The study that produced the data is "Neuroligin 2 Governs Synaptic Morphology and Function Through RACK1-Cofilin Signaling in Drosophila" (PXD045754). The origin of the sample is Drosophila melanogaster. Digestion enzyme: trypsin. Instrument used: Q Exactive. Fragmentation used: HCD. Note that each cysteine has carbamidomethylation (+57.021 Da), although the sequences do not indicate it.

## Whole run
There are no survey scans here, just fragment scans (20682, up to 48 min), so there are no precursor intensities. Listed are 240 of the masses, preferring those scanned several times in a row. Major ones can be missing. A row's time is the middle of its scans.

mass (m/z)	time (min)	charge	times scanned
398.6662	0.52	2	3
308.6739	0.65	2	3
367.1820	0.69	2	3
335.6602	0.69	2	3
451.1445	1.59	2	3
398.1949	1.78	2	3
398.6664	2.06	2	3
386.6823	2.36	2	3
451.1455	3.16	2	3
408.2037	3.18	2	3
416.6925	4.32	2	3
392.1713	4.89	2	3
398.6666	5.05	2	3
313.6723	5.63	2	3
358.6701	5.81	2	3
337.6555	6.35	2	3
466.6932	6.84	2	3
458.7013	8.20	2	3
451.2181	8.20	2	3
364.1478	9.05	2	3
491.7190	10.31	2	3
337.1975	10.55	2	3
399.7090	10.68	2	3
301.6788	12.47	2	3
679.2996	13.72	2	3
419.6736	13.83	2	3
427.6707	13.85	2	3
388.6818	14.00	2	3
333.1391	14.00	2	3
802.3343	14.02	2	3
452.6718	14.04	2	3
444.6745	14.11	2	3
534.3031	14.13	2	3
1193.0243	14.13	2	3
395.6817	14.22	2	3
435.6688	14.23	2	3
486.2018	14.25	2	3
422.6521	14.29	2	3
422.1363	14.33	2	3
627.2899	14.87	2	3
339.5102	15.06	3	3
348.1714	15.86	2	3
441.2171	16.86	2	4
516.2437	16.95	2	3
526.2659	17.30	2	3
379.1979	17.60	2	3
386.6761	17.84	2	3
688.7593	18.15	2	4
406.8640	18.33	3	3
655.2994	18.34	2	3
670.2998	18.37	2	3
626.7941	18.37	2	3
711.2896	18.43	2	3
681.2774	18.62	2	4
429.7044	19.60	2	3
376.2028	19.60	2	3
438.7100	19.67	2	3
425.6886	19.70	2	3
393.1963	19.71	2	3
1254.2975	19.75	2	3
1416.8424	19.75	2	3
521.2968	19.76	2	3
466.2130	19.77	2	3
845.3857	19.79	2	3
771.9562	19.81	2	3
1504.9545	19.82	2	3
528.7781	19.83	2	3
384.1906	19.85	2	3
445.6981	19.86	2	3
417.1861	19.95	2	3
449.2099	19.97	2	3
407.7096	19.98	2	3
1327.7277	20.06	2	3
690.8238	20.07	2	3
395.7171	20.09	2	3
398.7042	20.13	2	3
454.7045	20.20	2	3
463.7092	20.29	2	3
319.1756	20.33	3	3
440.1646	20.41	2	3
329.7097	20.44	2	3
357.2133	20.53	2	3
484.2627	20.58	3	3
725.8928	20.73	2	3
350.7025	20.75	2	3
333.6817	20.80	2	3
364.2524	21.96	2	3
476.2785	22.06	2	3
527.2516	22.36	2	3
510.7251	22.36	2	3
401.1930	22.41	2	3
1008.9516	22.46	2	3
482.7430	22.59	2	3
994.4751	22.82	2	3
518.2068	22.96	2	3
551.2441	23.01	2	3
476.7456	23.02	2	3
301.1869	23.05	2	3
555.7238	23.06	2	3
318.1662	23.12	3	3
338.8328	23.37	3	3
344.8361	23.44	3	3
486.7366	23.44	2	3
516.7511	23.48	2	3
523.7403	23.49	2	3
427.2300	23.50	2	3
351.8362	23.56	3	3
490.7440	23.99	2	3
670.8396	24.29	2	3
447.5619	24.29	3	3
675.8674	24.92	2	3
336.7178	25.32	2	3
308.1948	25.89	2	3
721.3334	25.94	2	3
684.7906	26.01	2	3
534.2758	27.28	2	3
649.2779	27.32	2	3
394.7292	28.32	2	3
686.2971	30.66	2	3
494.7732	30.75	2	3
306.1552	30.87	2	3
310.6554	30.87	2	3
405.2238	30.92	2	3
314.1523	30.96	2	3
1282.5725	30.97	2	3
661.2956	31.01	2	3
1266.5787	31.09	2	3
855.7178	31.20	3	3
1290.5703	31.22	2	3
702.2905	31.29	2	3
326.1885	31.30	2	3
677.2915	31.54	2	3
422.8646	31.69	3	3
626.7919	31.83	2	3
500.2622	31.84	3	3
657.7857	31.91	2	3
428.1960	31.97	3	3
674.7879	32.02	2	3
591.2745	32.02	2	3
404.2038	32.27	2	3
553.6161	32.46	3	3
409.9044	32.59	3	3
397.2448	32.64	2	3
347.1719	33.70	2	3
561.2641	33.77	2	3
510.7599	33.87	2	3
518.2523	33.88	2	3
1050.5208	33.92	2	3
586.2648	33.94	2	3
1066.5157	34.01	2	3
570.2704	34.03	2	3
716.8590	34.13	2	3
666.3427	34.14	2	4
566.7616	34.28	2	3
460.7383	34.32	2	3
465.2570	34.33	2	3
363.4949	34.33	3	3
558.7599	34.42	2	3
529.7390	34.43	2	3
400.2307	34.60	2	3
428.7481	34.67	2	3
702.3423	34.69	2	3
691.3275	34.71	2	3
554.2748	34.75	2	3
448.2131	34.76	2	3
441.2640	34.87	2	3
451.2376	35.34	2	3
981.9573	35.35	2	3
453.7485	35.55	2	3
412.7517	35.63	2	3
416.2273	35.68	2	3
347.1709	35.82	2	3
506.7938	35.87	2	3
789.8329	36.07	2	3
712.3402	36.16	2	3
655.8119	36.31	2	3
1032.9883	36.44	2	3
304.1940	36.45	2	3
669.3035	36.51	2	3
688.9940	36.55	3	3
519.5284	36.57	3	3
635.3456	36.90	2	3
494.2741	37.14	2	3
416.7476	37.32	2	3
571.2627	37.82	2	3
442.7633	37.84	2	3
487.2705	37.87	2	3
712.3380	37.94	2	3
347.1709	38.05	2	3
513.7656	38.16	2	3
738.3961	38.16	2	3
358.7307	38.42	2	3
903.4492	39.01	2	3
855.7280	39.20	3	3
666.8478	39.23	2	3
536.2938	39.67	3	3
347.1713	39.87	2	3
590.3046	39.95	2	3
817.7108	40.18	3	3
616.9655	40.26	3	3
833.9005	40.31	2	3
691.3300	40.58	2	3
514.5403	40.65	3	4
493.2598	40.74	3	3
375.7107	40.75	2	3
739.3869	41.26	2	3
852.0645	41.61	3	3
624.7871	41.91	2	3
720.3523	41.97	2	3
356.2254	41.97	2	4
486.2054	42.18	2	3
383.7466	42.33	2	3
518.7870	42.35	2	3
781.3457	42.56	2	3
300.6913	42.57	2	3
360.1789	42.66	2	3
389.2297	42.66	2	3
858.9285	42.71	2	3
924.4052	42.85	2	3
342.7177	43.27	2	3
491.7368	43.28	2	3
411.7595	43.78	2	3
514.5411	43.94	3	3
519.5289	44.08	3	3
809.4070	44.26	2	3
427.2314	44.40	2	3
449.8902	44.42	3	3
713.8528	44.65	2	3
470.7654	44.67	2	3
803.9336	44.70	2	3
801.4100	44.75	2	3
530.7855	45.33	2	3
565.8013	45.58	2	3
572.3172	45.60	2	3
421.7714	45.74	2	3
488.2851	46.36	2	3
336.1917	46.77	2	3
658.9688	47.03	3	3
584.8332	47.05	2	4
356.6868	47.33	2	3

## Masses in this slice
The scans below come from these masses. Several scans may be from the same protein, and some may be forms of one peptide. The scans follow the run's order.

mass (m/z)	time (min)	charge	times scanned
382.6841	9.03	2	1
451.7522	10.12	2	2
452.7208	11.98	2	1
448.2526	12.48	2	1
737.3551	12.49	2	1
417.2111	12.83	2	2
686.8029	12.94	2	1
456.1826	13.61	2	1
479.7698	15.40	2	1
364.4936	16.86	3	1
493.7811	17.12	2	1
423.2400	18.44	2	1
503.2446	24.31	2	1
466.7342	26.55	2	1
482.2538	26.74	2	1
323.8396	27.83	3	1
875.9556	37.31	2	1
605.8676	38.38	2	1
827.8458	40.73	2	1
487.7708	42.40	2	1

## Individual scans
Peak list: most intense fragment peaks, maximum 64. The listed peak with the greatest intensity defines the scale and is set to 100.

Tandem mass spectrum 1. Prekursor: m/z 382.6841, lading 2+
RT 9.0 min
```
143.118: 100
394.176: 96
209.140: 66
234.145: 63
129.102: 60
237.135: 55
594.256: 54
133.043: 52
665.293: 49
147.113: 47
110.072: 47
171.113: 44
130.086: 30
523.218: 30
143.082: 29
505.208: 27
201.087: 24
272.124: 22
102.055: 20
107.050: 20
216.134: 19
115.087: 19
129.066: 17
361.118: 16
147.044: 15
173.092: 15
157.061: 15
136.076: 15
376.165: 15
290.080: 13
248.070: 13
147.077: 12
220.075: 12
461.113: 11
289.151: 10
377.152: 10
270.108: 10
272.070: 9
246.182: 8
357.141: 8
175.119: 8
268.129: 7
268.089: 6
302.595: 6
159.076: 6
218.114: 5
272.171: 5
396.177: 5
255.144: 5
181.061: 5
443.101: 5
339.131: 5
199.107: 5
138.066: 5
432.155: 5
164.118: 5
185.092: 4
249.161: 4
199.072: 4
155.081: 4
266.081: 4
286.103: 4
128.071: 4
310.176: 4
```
Top hit: VAAECSK
Estimated probability: 0.99
Protein: RH24570p (CG2907, Q8IGG7)
Fragment matches: 102.06: immonium E, 115.09: internal-AA-28, 129.10: y1-18, 130.09: y1-17, 133.04: immonium C(cam), 143.08: internal-AA, 143.12: a2, 147.11: y1, 171.11: b2, 173.09: internal-AE-28, 201.09: internal-AE, 216.13: y2-18, 220.08: internal-CS-28, 234.15: y2, 248.07: internal-CS, 272.07: internal-EC-18, 272.12: internal-AAE, 290.08: internal-EC, 361.12: internal-AEC, 376.17: y3-18, 377.15: y3-17, 394.18: y3, 432.16: internal-AAEC, 505.21: y4-18, 523.22: y4, 594.26: y5, 665.29: y6

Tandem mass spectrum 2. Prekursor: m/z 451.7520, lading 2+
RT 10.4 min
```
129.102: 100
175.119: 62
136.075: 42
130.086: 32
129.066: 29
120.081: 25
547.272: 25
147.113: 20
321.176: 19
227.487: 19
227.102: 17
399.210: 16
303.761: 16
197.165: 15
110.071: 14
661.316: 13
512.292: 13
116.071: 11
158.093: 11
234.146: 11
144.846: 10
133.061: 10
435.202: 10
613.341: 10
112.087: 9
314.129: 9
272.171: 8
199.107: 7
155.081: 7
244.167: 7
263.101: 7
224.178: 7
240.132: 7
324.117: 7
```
Top hit: KINPESSK
Estimated probability: 0.99
Protein: Nuclear migration protein nudC (nudC, Q9VVA6)
Fragment matches: 129.10: y1-18, 130.09: y1-17, 147.11: y1, 224.18: b2-18, 234.15: y2, 321.18: y3, 547.27: y5, 661.32: y6

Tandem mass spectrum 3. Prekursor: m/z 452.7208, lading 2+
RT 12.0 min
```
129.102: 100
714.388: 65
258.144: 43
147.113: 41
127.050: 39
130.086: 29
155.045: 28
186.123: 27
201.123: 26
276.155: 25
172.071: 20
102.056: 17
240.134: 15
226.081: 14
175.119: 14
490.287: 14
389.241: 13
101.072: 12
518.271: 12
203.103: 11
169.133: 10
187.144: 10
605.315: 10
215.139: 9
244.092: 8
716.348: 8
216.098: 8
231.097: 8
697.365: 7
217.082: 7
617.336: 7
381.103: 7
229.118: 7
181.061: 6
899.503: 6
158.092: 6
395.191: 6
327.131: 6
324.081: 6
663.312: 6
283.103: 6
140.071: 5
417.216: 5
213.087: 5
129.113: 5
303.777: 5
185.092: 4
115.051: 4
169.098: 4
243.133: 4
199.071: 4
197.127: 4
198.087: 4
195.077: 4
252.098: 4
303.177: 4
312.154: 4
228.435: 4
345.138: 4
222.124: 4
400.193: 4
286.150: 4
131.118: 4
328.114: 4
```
Top hit: GNQDTIEK
Estimated probability: 0.99
Protein: Malate dehydrogenase, mitochondrial (Mdh2, Q9VEB1)
Fragment matches: 101.07: immonium Q, 102.06: immonium E, 129.10: y1-18, 130.09: y1-17, 147.11: y1, 155.05: b2-17, 172.07: b2, 258.14: y2-18, 276.16: y2, 283.10: b3-17, 327.13: internal-QDT-18, 345.14: internal-QDT, 389.24: y3, 490.29: y4, 605.32: y5, 716.35: y6-17

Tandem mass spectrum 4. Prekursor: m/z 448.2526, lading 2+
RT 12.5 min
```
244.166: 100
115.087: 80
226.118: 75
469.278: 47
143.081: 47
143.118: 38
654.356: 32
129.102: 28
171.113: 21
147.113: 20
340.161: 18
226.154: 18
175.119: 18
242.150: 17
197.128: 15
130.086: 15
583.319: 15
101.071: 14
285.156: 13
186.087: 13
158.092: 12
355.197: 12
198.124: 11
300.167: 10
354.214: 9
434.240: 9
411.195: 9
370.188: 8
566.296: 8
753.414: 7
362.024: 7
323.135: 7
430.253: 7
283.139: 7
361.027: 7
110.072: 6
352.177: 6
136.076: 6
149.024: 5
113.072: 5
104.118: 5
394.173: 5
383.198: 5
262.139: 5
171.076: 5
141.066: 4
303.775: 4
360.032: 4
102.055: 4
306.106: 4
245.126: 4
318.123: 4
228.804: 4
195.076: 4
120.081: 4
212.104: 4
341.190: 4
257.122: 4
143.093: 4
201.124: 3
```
Top hit: KPSNPQPK
Estimated probability: 0.25
Alternative assignments: KPSNQPPK [0.25]; something else [0.50]
The peaks leave doubt about the order of one residue pair.
Fragment matches for the first candidate: 101.07: immonium Q, 129.10: y1-18, 130.09: y1-17, 147.11: y1, 226.15: b2, 244.17: y2, 340.16: internal-NPQ, 354.21: y3-18, 355.20: y3-17, 469.28: y4, 566.30: y5-17, 583.32: y5

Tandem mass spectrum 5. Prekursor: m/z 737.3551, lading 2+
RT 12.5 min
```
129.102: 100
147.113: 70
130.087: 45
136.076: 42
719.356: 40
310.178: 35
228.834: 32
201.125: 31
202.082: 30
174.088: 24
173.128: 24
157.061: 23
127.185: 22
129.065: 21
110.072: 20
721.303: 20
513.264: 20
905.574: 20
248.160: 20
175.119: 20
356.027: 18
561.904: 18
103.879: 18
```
Top hit: no peptide assigned

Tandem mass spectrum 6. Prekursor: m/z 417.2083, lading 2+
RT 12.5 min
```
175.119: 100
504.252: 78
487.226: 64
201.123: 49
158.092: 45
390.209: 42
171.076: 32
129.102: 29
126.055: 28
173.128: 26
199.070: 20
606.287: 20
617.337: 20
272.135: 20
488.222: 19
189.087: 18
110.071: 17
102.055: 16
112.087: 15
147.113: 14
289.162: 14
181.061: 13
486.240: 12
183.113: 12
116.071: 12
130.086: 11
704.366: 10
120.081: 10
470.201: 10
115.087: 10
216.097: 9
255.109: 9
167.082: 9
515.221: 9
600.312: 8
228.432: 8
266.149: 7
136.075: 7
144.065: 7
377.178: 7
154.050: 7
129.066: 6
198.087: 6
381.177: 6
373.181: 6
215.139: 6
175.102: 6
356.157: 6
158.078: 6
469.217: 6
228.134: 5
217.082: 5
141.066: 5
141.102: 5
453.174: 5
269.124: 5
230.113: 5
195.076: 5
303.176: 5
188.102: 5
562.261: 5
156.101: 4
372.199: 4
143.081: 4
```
Top hit: ESLNTNR
Estimated probability: 0.99
Protein: SUMO-activating enzyme subunit 1 (CG12276, A0ANV7)
Fragment matches: 102.06: a1, 112.09: immonium R-17, 158.09: y1-17, 173.13: internal-SL-28, 175.12: y1, 183.11: internal-SL-18, 188.10: internal-NT-28, 189.09: a2, 198.09: internal-NT-18, 199.07: b2-18, 201.12: internal-SL, 216.10: internal-NT, 217.08: b2, 228.13: internal-LN, 272.14: y2-17, 289.16: y2, 372.20: y3-18, 373.18: y3-17, 390.21: y3, 486.24: y4-18, 487.23: y4-17, 504.25: y4, 600.31: y5-17, 617.34: y5, 704.37: y6

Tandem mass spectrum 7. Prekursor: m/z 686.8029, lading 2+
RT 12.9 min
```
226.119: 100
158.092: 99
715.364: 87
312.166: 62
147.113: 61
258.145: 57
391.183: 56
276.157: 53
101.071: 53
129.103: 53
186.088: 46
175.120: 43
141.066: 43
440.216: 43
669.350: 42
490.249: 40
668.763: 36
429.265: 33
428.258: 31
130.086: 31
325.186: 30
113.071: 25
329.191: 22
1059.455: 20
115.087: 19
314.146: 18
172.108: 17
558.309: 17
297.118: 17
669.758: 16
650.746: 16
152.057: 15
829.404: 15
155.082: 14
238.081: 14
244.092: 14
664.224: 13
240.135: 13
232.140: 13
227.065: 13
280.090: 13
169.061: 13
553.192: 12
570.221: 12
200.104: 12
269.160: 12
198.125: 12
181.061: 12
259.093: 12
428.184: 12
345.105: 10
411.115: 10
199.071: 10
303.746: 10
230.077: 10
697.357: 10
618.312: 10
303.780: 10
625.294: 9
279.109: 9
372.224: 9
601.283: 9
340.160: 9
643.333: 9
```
Top hit: NAQDDNPQVDEK
Estimated probability: 0.99
Protein: Transmembrane protein 208 (Tmem208, A1ZA77)
Fragment matches: 101.07: immonium Q, 129.10: y1-18, 130.09: y1-17, 147.11: y1, 158.09: a2, 169.06: b2-17, 186.09: b2, 258.15: y2-18, 276.16: y2, 297.12: b3-17, 314.15: b3, 325.19: internal-PQV, 340.16: internal-NPQ, 345.11: internal-DDN, 391.18: y3, 440.22: internal-PQVD, 490.25: y4, 601.28: y5-17, 618.31: y5, 697.36: y6-18, 715.36: y6, 829.40: y7, 1059.46: y9

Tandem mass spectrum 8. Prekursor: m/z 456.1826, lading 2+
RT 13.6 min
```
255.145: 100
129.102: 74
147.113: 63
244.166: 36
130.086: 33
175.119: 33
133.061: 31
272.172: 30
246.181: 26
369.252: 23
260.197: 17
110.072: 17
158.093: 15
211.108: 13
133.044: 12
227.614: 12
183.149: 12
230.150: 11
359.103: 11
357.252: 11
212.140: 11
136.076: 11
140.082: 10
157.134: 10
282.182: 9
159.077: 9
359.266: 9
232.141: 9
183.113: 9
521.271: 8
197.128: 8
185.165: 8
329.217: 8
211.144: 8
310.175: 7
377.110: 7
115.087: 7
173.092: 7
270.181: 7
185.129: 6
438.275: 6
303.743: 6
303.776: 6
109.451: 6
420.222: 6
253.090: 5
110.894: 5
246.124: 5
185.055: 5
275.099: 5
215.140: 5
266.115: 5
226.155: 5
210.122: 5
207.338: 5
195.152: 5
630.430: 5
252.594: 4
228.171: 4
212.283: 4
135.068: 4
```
Top hit: DCDTCIK
Estimated probability: 0.90
Protein: Stress-induced-phosphoprotein 1 (Stip1, Q9VPN5)
Fragment matches: 129.10: y1-18, 130.09: y1-17, 133.04: immonium C(cam), 147.11: y1, 260.20: y2, 420.22: y3, 521.27: y4

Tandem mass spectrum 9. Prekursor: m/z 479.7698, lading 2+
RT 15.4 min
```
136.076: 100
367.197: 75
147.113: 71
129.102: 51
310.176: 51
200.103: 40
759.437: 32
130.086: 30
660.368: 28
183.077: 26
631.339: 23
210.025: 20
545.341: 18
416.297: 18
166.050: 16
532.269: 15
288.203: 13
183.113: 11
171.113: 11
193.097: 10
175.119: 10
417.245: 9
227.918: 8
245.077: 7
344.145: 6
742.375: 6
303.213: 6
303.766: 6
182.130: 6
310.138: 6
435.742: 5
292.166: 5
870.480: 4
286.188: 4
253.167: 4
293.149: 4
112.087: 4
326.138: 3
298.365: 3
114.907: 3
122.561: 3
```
Top hit: AQVDEIRK
Estimated probability: 0.99
Protein: Serine hydroxymethyltransferase (Shmt, Q9W457)
Fragment matches: 112.09: immonium R-17, 129.10: y1-18, 130.09: y1-17, 147.11: y1, 183.08: b2-17, 200.10: b2, 286.19: y2-17, 303.21: y2, 344.15: internal-VDE, 416.30: y3, 435.74: y7-17^2+, 545.34: y4, 660.37: y5, 759.44: y6

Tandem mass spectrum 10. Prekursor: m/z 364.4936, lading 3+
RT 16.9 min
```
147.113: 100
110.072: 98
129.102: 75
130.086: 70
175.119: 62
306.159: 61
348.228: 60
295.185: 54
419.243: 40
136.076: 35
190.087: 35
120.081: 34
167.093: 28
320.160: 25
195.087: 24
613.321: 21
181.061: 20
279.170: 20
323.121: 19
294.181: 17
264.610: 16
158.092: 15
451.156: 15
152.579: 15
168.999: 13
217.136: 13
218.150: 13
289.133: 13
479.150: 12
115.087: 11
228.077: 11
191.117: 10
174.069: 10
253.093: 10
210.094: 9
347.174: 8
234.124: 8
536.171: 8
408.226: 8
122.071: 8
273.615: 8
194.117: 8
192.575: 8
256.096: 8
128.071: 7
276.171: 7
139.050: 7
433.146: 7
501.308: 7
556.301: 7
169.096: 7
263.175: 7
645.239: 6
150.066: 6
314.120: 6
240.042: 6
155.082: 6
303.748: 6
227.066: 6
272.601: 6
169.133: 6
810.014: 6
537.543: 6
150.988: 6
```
Top hit: [Gln->pyro-Glu]-QDDHGHIMR
Estimated probability: 0.99
Protein: Heat shock protein 26 (Hsp26, P02517)
Fragment matches: 110.07: immonium H, 158.09: y1-17, 175.12: y1, 227.07: b2, 289.13: y2-17, 306.16: y2, 419.24: y3, 451.16: a4, 479.15: b4, 536.17: b5, 556.30: y4, 613.32: y5

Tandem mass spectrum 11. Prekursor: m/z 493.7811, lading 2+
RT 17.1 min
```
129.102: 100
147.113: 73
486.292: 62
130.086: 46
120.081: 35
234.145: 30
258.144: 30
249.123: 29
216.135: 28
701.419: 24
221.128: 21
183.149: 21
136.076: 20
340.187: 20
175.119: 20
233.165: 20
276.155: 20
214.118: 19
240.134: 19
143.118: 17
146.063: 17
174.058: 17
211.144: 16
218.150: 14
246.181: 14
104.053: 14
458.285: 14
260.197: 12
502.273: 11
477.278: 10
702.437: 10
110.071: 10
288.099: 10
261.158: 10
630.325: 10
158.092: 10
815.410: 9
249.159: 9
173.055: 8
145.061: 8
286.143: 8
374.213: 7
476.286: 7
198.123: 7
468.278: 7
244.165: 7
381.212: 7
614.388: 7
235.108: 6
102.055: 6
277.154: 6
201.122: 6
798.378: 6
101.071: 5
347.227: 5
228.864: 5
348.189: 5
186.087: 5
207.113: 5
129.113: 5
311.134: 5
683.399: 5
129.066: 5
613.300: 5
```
Top hit: DGISKPIEK
Estimated probability: 0.99
Protein: Nuclear migration protein nudC (nudC, Q9VVA6)
Fragment matches: 102.06: immonium E, 129.10: y1-18, 130.09: y1-17, 145.06: a2, 147.11: y1, 173.06: b2, 258.14: a3, 276.16: y2, 286.14: b3, 340.19: internal-PIE, 468.28: y4-18, 486.29: y4, 614.39: y5, 701.42: y6

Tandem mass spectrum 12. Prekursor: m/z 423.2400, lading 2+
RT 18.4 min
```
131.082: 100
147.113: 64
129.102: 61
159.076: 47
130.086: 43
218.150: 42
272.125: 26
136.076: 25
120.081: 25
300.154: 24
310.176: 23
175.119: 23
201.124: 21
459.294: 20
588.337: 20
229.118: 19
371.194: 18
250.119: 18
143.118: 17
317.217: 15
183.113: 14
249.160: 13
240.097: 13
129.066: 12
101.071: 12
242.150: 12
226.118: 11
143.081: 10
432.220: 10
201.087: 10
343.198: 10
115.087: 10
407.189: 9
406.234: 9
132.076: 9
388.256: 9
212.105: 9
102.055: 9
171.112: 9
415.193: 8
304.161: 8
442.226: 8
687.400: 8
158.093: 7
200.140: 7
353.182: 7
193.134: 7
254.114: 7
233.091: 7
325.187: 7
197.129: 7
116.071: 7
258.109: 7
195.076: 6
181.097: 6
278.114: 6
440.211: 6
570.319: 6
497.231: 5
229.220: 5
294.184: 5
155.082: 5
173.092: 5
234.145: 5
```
Top hit: SAVEAAVAK
Estimated probability: 0.99
Protein: Hydroxysteroid dehydrogenase-like protein 2 (Hsdl2, Q9VB10)
Fragment matches: 102.06: immonium E, 129.10: y1-18, 130.09: y1-17, 131.08: a2, 147.11: y1, 159.08: b2, 200.14: y2-18, 201.12: y2-17, 218.15: y2, 242.15: internal-AAV, 254.11: internal-EAA-18, 272.13: internal-EAA, 300.15: internal-AVE, 317.22: y3, 371.19: internal-AVEA, 388.26: y4, 440.21: b5-18, 459.29: y5, 570.32: y6-18, 588.34: y6, 687.40: y7

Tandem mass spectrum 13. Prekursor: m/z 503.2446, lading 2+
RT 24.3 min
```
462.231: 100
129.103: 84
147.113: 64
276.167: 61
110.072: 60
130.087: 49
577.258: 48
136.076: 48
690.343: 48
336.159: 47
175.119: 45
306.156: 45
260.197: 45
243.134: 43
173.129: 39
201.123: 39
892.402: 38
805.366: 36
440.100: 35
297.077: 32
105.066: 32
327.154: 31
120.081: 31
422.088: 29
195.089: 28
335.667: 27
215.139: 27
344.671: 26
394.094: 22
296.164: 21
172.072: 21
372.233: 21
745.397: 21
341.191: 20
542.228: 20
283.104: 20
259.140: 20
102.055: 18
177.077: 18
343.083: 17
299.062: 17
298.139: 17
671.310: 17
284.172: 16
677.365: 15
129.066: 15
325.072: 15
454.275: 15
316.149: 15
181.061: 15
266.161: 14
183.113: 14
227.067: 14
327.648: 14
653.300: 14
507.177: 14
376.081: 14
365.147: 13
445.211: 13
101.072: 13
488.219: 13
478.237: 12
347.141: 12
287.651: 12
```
Top hit: LSDLDGETR
Estimated probability: 0.99
Protein: Nuclear migration protein nudC (nudC, Q9VVA6)
Fragment matches: 102.06: immonium E, 173.13: a2, 175.12: y1, 183.11: b2-18, 201.12: b2, 259.14: y2-17, 276.17: y2, 298.14: b3-18, 316.15: b3, 462.23: y4, 577.26: y5, 690.34: y6, 805.37: y7, 892.40: y8

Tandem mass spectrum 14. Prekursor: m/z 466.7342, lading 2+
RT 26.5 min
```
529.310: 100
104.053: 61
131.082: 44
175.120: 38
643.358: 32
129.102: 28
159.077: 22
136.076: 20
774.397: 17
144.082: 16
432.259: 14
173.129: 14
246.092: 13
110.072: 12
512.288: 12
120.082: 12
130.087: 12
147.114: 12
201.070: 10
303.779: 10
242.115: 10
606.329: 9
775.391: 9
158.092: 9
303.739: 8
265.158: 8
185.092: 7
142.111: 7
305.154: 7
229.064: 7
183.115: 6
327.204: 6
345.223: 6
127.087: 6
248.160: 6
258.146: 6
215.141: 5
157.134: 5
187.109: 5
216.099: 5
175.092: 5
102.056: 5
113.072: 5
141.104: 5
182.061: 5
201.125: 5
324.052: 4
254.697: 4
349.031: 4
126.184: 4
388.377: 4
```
Top hit: SAMNPSGIR
Estimated probability: 0.99
Protein: Serine hydroxymethyltransferase (Shmt, Q9W457)
Fragment matches: 104.05: immonium M, 131.08: a2, 158.09: y1-17, 159.08: b2, 175.12: y1, 185.09: internal-PS, 242.12: internal-PSG, 246.09: internal-MN, 258.15: internal-SGI, 265.16: y5^2+, 345.22: y3, 432.26: y4, 512.29: y5-17, 529.31: y5, 643.36: y6, 774.40: y7

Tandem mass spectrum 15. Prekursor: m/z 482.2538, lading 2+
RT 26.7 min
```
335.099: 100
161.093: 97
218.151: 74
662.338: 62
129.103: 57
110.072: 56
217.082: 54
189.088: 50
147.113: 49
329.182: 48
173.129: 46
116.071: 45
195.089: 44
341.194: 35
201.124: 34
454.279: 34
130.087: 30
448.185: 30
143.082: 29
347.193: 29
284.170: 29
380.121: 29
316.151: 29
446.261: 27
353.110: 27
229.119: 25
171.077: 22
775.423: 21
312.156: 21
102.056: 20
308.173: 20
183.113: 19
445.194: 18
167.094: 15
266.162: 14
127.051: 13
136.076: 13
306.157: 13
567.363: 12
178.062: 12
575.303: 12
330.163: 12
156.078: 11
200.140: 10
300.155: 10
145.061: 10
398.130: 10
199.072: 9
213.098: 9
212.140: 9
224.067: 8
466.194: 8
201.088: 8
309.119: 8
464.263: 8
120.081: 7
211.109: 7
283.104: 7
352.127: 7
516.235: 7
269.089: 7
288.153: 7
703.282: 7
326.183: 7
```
Top hit: TSLSEVEAK
Estimated probability: 0.99
Protein: Stress-induced-phosphoprotein 1 (Stip1, Q9VPN5)
Fragment matches: 102.06: immonium E, 129.10: y1-18, 130.09: y1-17, 147.11: y1, 161.09: a2, 171.08: b2-18, 189.09: b2, 200.14: y2-18, 201.12: y2-17, 218.15: y2, 288.15: y5^2+, 300.16: internal-VEA, 316.15: internal-SEV, 329.18: y3-18, 330.16: y3-17, 347.19: y3, 445.19: internal-SEVE, 446.26: y4, 575.30: y5, 662.34: y6, 775.42: y7

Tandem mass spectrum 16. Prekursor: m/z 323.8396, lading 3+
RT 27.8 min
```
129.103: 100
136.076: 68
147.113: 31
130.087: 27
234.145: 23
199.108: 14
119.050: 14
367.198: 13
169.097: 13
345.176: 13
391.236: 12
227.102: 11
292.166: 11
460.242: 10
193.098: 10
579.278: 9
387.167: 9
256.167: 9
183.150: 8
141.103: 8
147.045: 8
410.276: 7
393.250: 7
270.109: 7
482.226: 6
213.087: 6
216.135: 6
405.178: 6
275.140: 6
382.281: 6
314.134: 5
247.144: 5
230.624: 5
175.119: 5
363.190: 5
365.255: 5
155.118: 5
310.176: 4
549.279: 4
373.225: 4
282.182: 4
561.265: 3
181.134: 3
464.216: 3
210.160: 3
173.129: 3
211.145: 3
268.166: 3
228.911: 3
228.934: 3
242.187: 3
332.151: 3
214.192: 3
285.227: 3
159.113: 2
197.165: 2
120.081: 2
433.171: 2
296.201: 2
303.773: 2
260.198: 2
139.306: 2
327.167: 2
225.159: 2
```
Top hit: YKVPDGYK
Estimated probability: 0.99
Protein: Heat shock protein 26 (Hsp26, P02517)
Fragment matches: 129.10: y1-18, 130.09: y1-17, 136.08: immonium Y, 147.11: y1, 270.11: internal-PDG, 275.14: b2-17, 292.17: b2, 310.18: y2, 367.20: y3, 373.23: b3-18, 391.24: b3, 433.17: internal-PDGY, 464.22: y4-18, 482.23: y4, 561.27: y5-18, 579.28: y5

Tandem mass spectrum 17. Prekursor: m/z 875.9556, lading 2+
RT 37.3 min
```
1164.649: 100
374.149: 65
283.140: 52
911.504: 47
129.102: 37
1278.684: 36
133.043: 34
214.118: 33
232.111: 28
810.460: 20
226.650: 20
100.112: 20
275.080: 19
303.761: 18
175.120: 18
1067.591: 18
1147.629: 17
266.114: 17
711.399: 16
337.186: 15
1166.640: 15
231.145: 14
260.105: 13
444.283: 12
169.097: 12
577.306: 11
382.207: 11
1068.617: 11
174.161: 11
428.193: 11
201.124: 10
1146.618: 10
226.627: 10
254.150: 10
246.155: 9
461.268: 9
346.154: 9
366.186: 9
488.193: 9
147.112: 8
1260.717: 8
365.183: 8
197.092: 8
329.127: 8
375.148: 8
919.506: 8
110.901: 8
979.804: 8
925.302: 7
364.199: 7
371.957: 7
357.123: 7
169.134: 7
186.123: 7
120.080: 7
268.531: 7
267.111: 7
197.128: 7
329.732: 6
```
Top hit: VNCVNPGVTVTNLHAR
Estimated probability: 0.99
Protein: RH24570p (CG2907, Q8IGG7)
Fragment matches: 133.04: immonium C(cam), 175.12: y1, 186.12: a2, 197.09: b2-17, 201.12: internal-VT, 214.12: b2, 232.11: internal-CV-28, 246.16: y2, 254.15: internal-PGV, 260.11: internal-CV, 275.08: internal-NC, 346.15: a3, 357.12: b3-17, 366.19: y3-17, 374.15: b3, 488.19: internal-NCVN, 711.40: y6, 810.46: y7, 911.50: y8, 1067.59: y10, 1146.62: y11-18, 1147.63: y11-17, 1164.65: y11, 1278.68: y12

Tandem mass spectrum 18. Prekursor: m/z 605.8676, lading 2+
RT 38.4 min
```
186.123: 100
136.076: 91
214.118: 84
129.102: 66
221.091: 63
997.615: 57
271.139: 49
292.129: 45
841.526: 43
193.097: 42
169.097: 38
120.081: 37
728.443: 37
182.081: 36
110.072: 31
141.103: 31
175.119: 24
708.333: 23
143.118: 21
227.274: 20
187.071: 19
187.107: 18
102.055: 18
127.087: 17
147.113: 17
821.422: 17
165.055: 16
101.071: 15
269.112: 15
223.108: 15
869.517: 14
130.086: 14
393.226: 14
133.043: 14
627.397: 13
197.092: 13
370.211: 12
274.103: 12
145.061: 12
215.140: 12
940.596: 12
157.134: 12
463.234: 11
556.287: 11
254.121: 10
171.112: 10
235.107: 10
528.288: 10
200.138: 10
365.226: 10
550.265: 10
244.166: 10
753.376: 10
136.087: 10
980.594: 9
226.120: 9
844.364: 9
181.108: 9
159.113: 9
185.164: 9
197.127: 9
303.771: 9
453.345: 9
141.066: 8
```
Top hit: NVGVITLNRPK
Estimated probability: 0.99
Protein: Probable enoyl-CoA hydratase, mitochondrial (Echs1, Q7JR58)
Fragment matches: 129.10: y1-18, 130.09: y1-17, 147.11: y1, 186.12: a2, 197.09: b2-17, 214.12: b2, 244.17: y2, 271.14: b3, 370.21: b4, 627.40: y5, 728.44: y6, 841.53: y7, 940.60: y8, 980.59: y9-17, 997.62: y9

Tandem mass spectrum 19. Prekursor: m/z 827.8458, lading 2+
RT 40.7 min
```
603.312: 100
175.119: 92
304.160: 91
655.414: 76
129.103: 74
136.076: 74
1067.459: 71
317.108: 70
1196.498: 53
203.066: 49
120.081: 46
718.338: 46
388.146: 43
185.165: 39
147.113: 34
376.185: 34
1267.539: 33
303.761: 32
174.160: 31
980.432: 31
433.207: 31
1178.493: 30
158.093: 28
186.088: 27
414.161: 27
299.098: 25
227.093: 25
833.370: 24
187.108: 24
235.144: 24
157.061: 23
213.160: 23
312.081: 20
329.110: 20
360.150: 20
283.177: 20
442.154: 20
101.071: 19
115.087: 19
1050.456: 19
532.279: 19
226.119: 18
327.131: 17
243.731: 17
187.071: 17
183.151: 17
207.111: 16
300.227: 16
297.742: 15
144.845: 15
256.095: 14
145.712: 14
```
Top hit: SDNAAESFDDAVEER
Estimated probability: 0.99
Protein: Chromatin assembly factor 1 p55 subunit (Caf1-55, Q24572)
Fragment matches: 120.08: immonium F, 158.09: y1-17, 175.12: y1, 186.09: internal-NA, 187.07: internal-DA, 203.07: b2, 299.10: b3-18, 304.16: y2, 317.11: b3, 360.15: a4, 388.15: b4, 433.21: y3, 442.15: b5-17, 532.28: y4, 603.31: y5, 718.34: y6, 833.37: y7, 980.43: y8, 1050.46: y9-17, 1067.46: y9, 1178.49: y10-18, 1196.50: y10, 1267.54: y11

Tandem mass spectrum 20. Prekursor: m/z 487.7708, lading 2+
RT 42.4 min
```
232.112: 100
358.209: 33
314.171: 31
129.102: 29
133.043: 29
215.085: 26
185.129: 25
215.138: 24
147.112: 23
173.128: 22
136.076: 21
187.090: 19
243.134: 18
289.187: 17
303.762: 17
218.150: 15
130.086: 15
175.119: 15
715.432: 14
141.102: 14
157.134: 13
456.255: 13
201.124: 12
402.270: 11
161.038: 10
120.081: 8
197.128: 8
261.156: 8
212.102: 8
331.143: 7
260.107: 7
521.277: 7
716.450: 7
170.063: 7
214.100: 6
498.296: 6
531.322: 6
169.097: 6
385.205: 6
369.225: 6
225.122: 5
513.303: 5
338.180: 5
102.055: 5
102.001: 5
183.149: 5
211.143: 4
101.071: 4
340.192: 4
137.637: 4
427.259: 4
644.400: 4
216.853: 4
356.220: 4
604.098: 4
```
Top hit: CVALELAAK
Estimated probability: 0.99
Protein: RH24570p (CG2907, Q8IGG7)
Fragment matches: 102.06: immonium E, 129.10: y1-18, 130.09: y1-17, 133.04: a1, 147.11: y1, 201.12: y2-17, 218.15: y2, 232.11: a2, 260.11: b2, 289.19: y3, 314.17: internal-ALE, 331.14: b3, 356.22: internal-LEL, 385.21: internal-ELAA, 402.27: y4, 513.30: y5-18, 644.40: y6, 715.43: y7

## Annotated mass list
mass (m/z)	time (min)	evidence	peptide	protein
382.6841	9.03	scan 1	VAAECSK	RH24570p (Q8IGG7)
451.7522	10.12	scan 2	KINPESSK	nudC
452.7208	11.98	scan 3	GNQDTIEK	Mdh2
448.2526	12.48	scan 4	KPSNPQPK (only a guess)	-
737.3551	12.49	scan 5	unlabelled	-
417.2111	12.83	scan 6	ESLNTNR	SUMO-activating enzyme subunit 1 (A0ANV7)
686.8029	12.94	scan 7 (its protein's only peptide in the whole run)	NAQDDNPQVDEK	Tmem208 (rests on one peptide)
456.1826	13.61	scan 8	DCDTCIK	Stip1
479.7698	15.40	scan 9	AQVDEIRK	Shmt
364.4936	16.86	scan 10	[Gln->pyro-Glu]-QDDHGHIMR	Hsp26
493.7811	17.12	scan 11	DGISKPIEK	nudC
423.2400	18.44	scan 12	SAVEAAVAK	Hsdl2
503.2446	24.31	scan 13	LSDLDGETR	nudC
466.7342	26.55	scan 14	SAMNPSGIR	Shmt
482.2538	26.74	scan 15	TSLSEVEAK	Stip1
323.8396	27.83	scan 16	YKVPDGYK	Hsp26
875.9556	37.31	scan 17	VNCVNPGVTVTNLHAR	RH24570p (Q8IGG7)
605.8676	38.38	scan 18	NVGVITLNRPK	Echs1
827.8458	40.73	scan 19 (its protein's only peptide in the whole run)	SDNAAESFDDAVEER	Caf1-55 (rests on one peptide)
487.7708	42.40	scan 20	CVALELAAK	RH24570p (Q8IGG7)

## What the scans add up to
- Scans 1, 17 and 20: 3 peptides of RH24570p (CG2907, Q8IGG7). These scans cover residues 58-64, 180-188 and 192-207 of its 269 residues.
- Scans 2, 11 and 13: 3 peptides of Nuclear migration protein nudC (nudC, Q9VVA6). These scans cover residues 139-147 and 269-285 of its 332 residues.
- Scans 8 and 15: 2 peptides of Stress-induced-phosphoprotein 1 (Stip1, Q9VPN5). These scans cover residues 287-295 and 366-372 of its 490 residues.
- Scans 9 and 14: 2 peptides of Serine hydroxymethyltransferase (Shmt, Q9W457). These scans cover residues 448-456 and 513-520 of its 537 residues.
- Scans 10 and 16: 2 peptides of Heat shock protein 26 (Hsp26, P02517). These scans cover residues 122-130 and 136-143 of its 208 residues.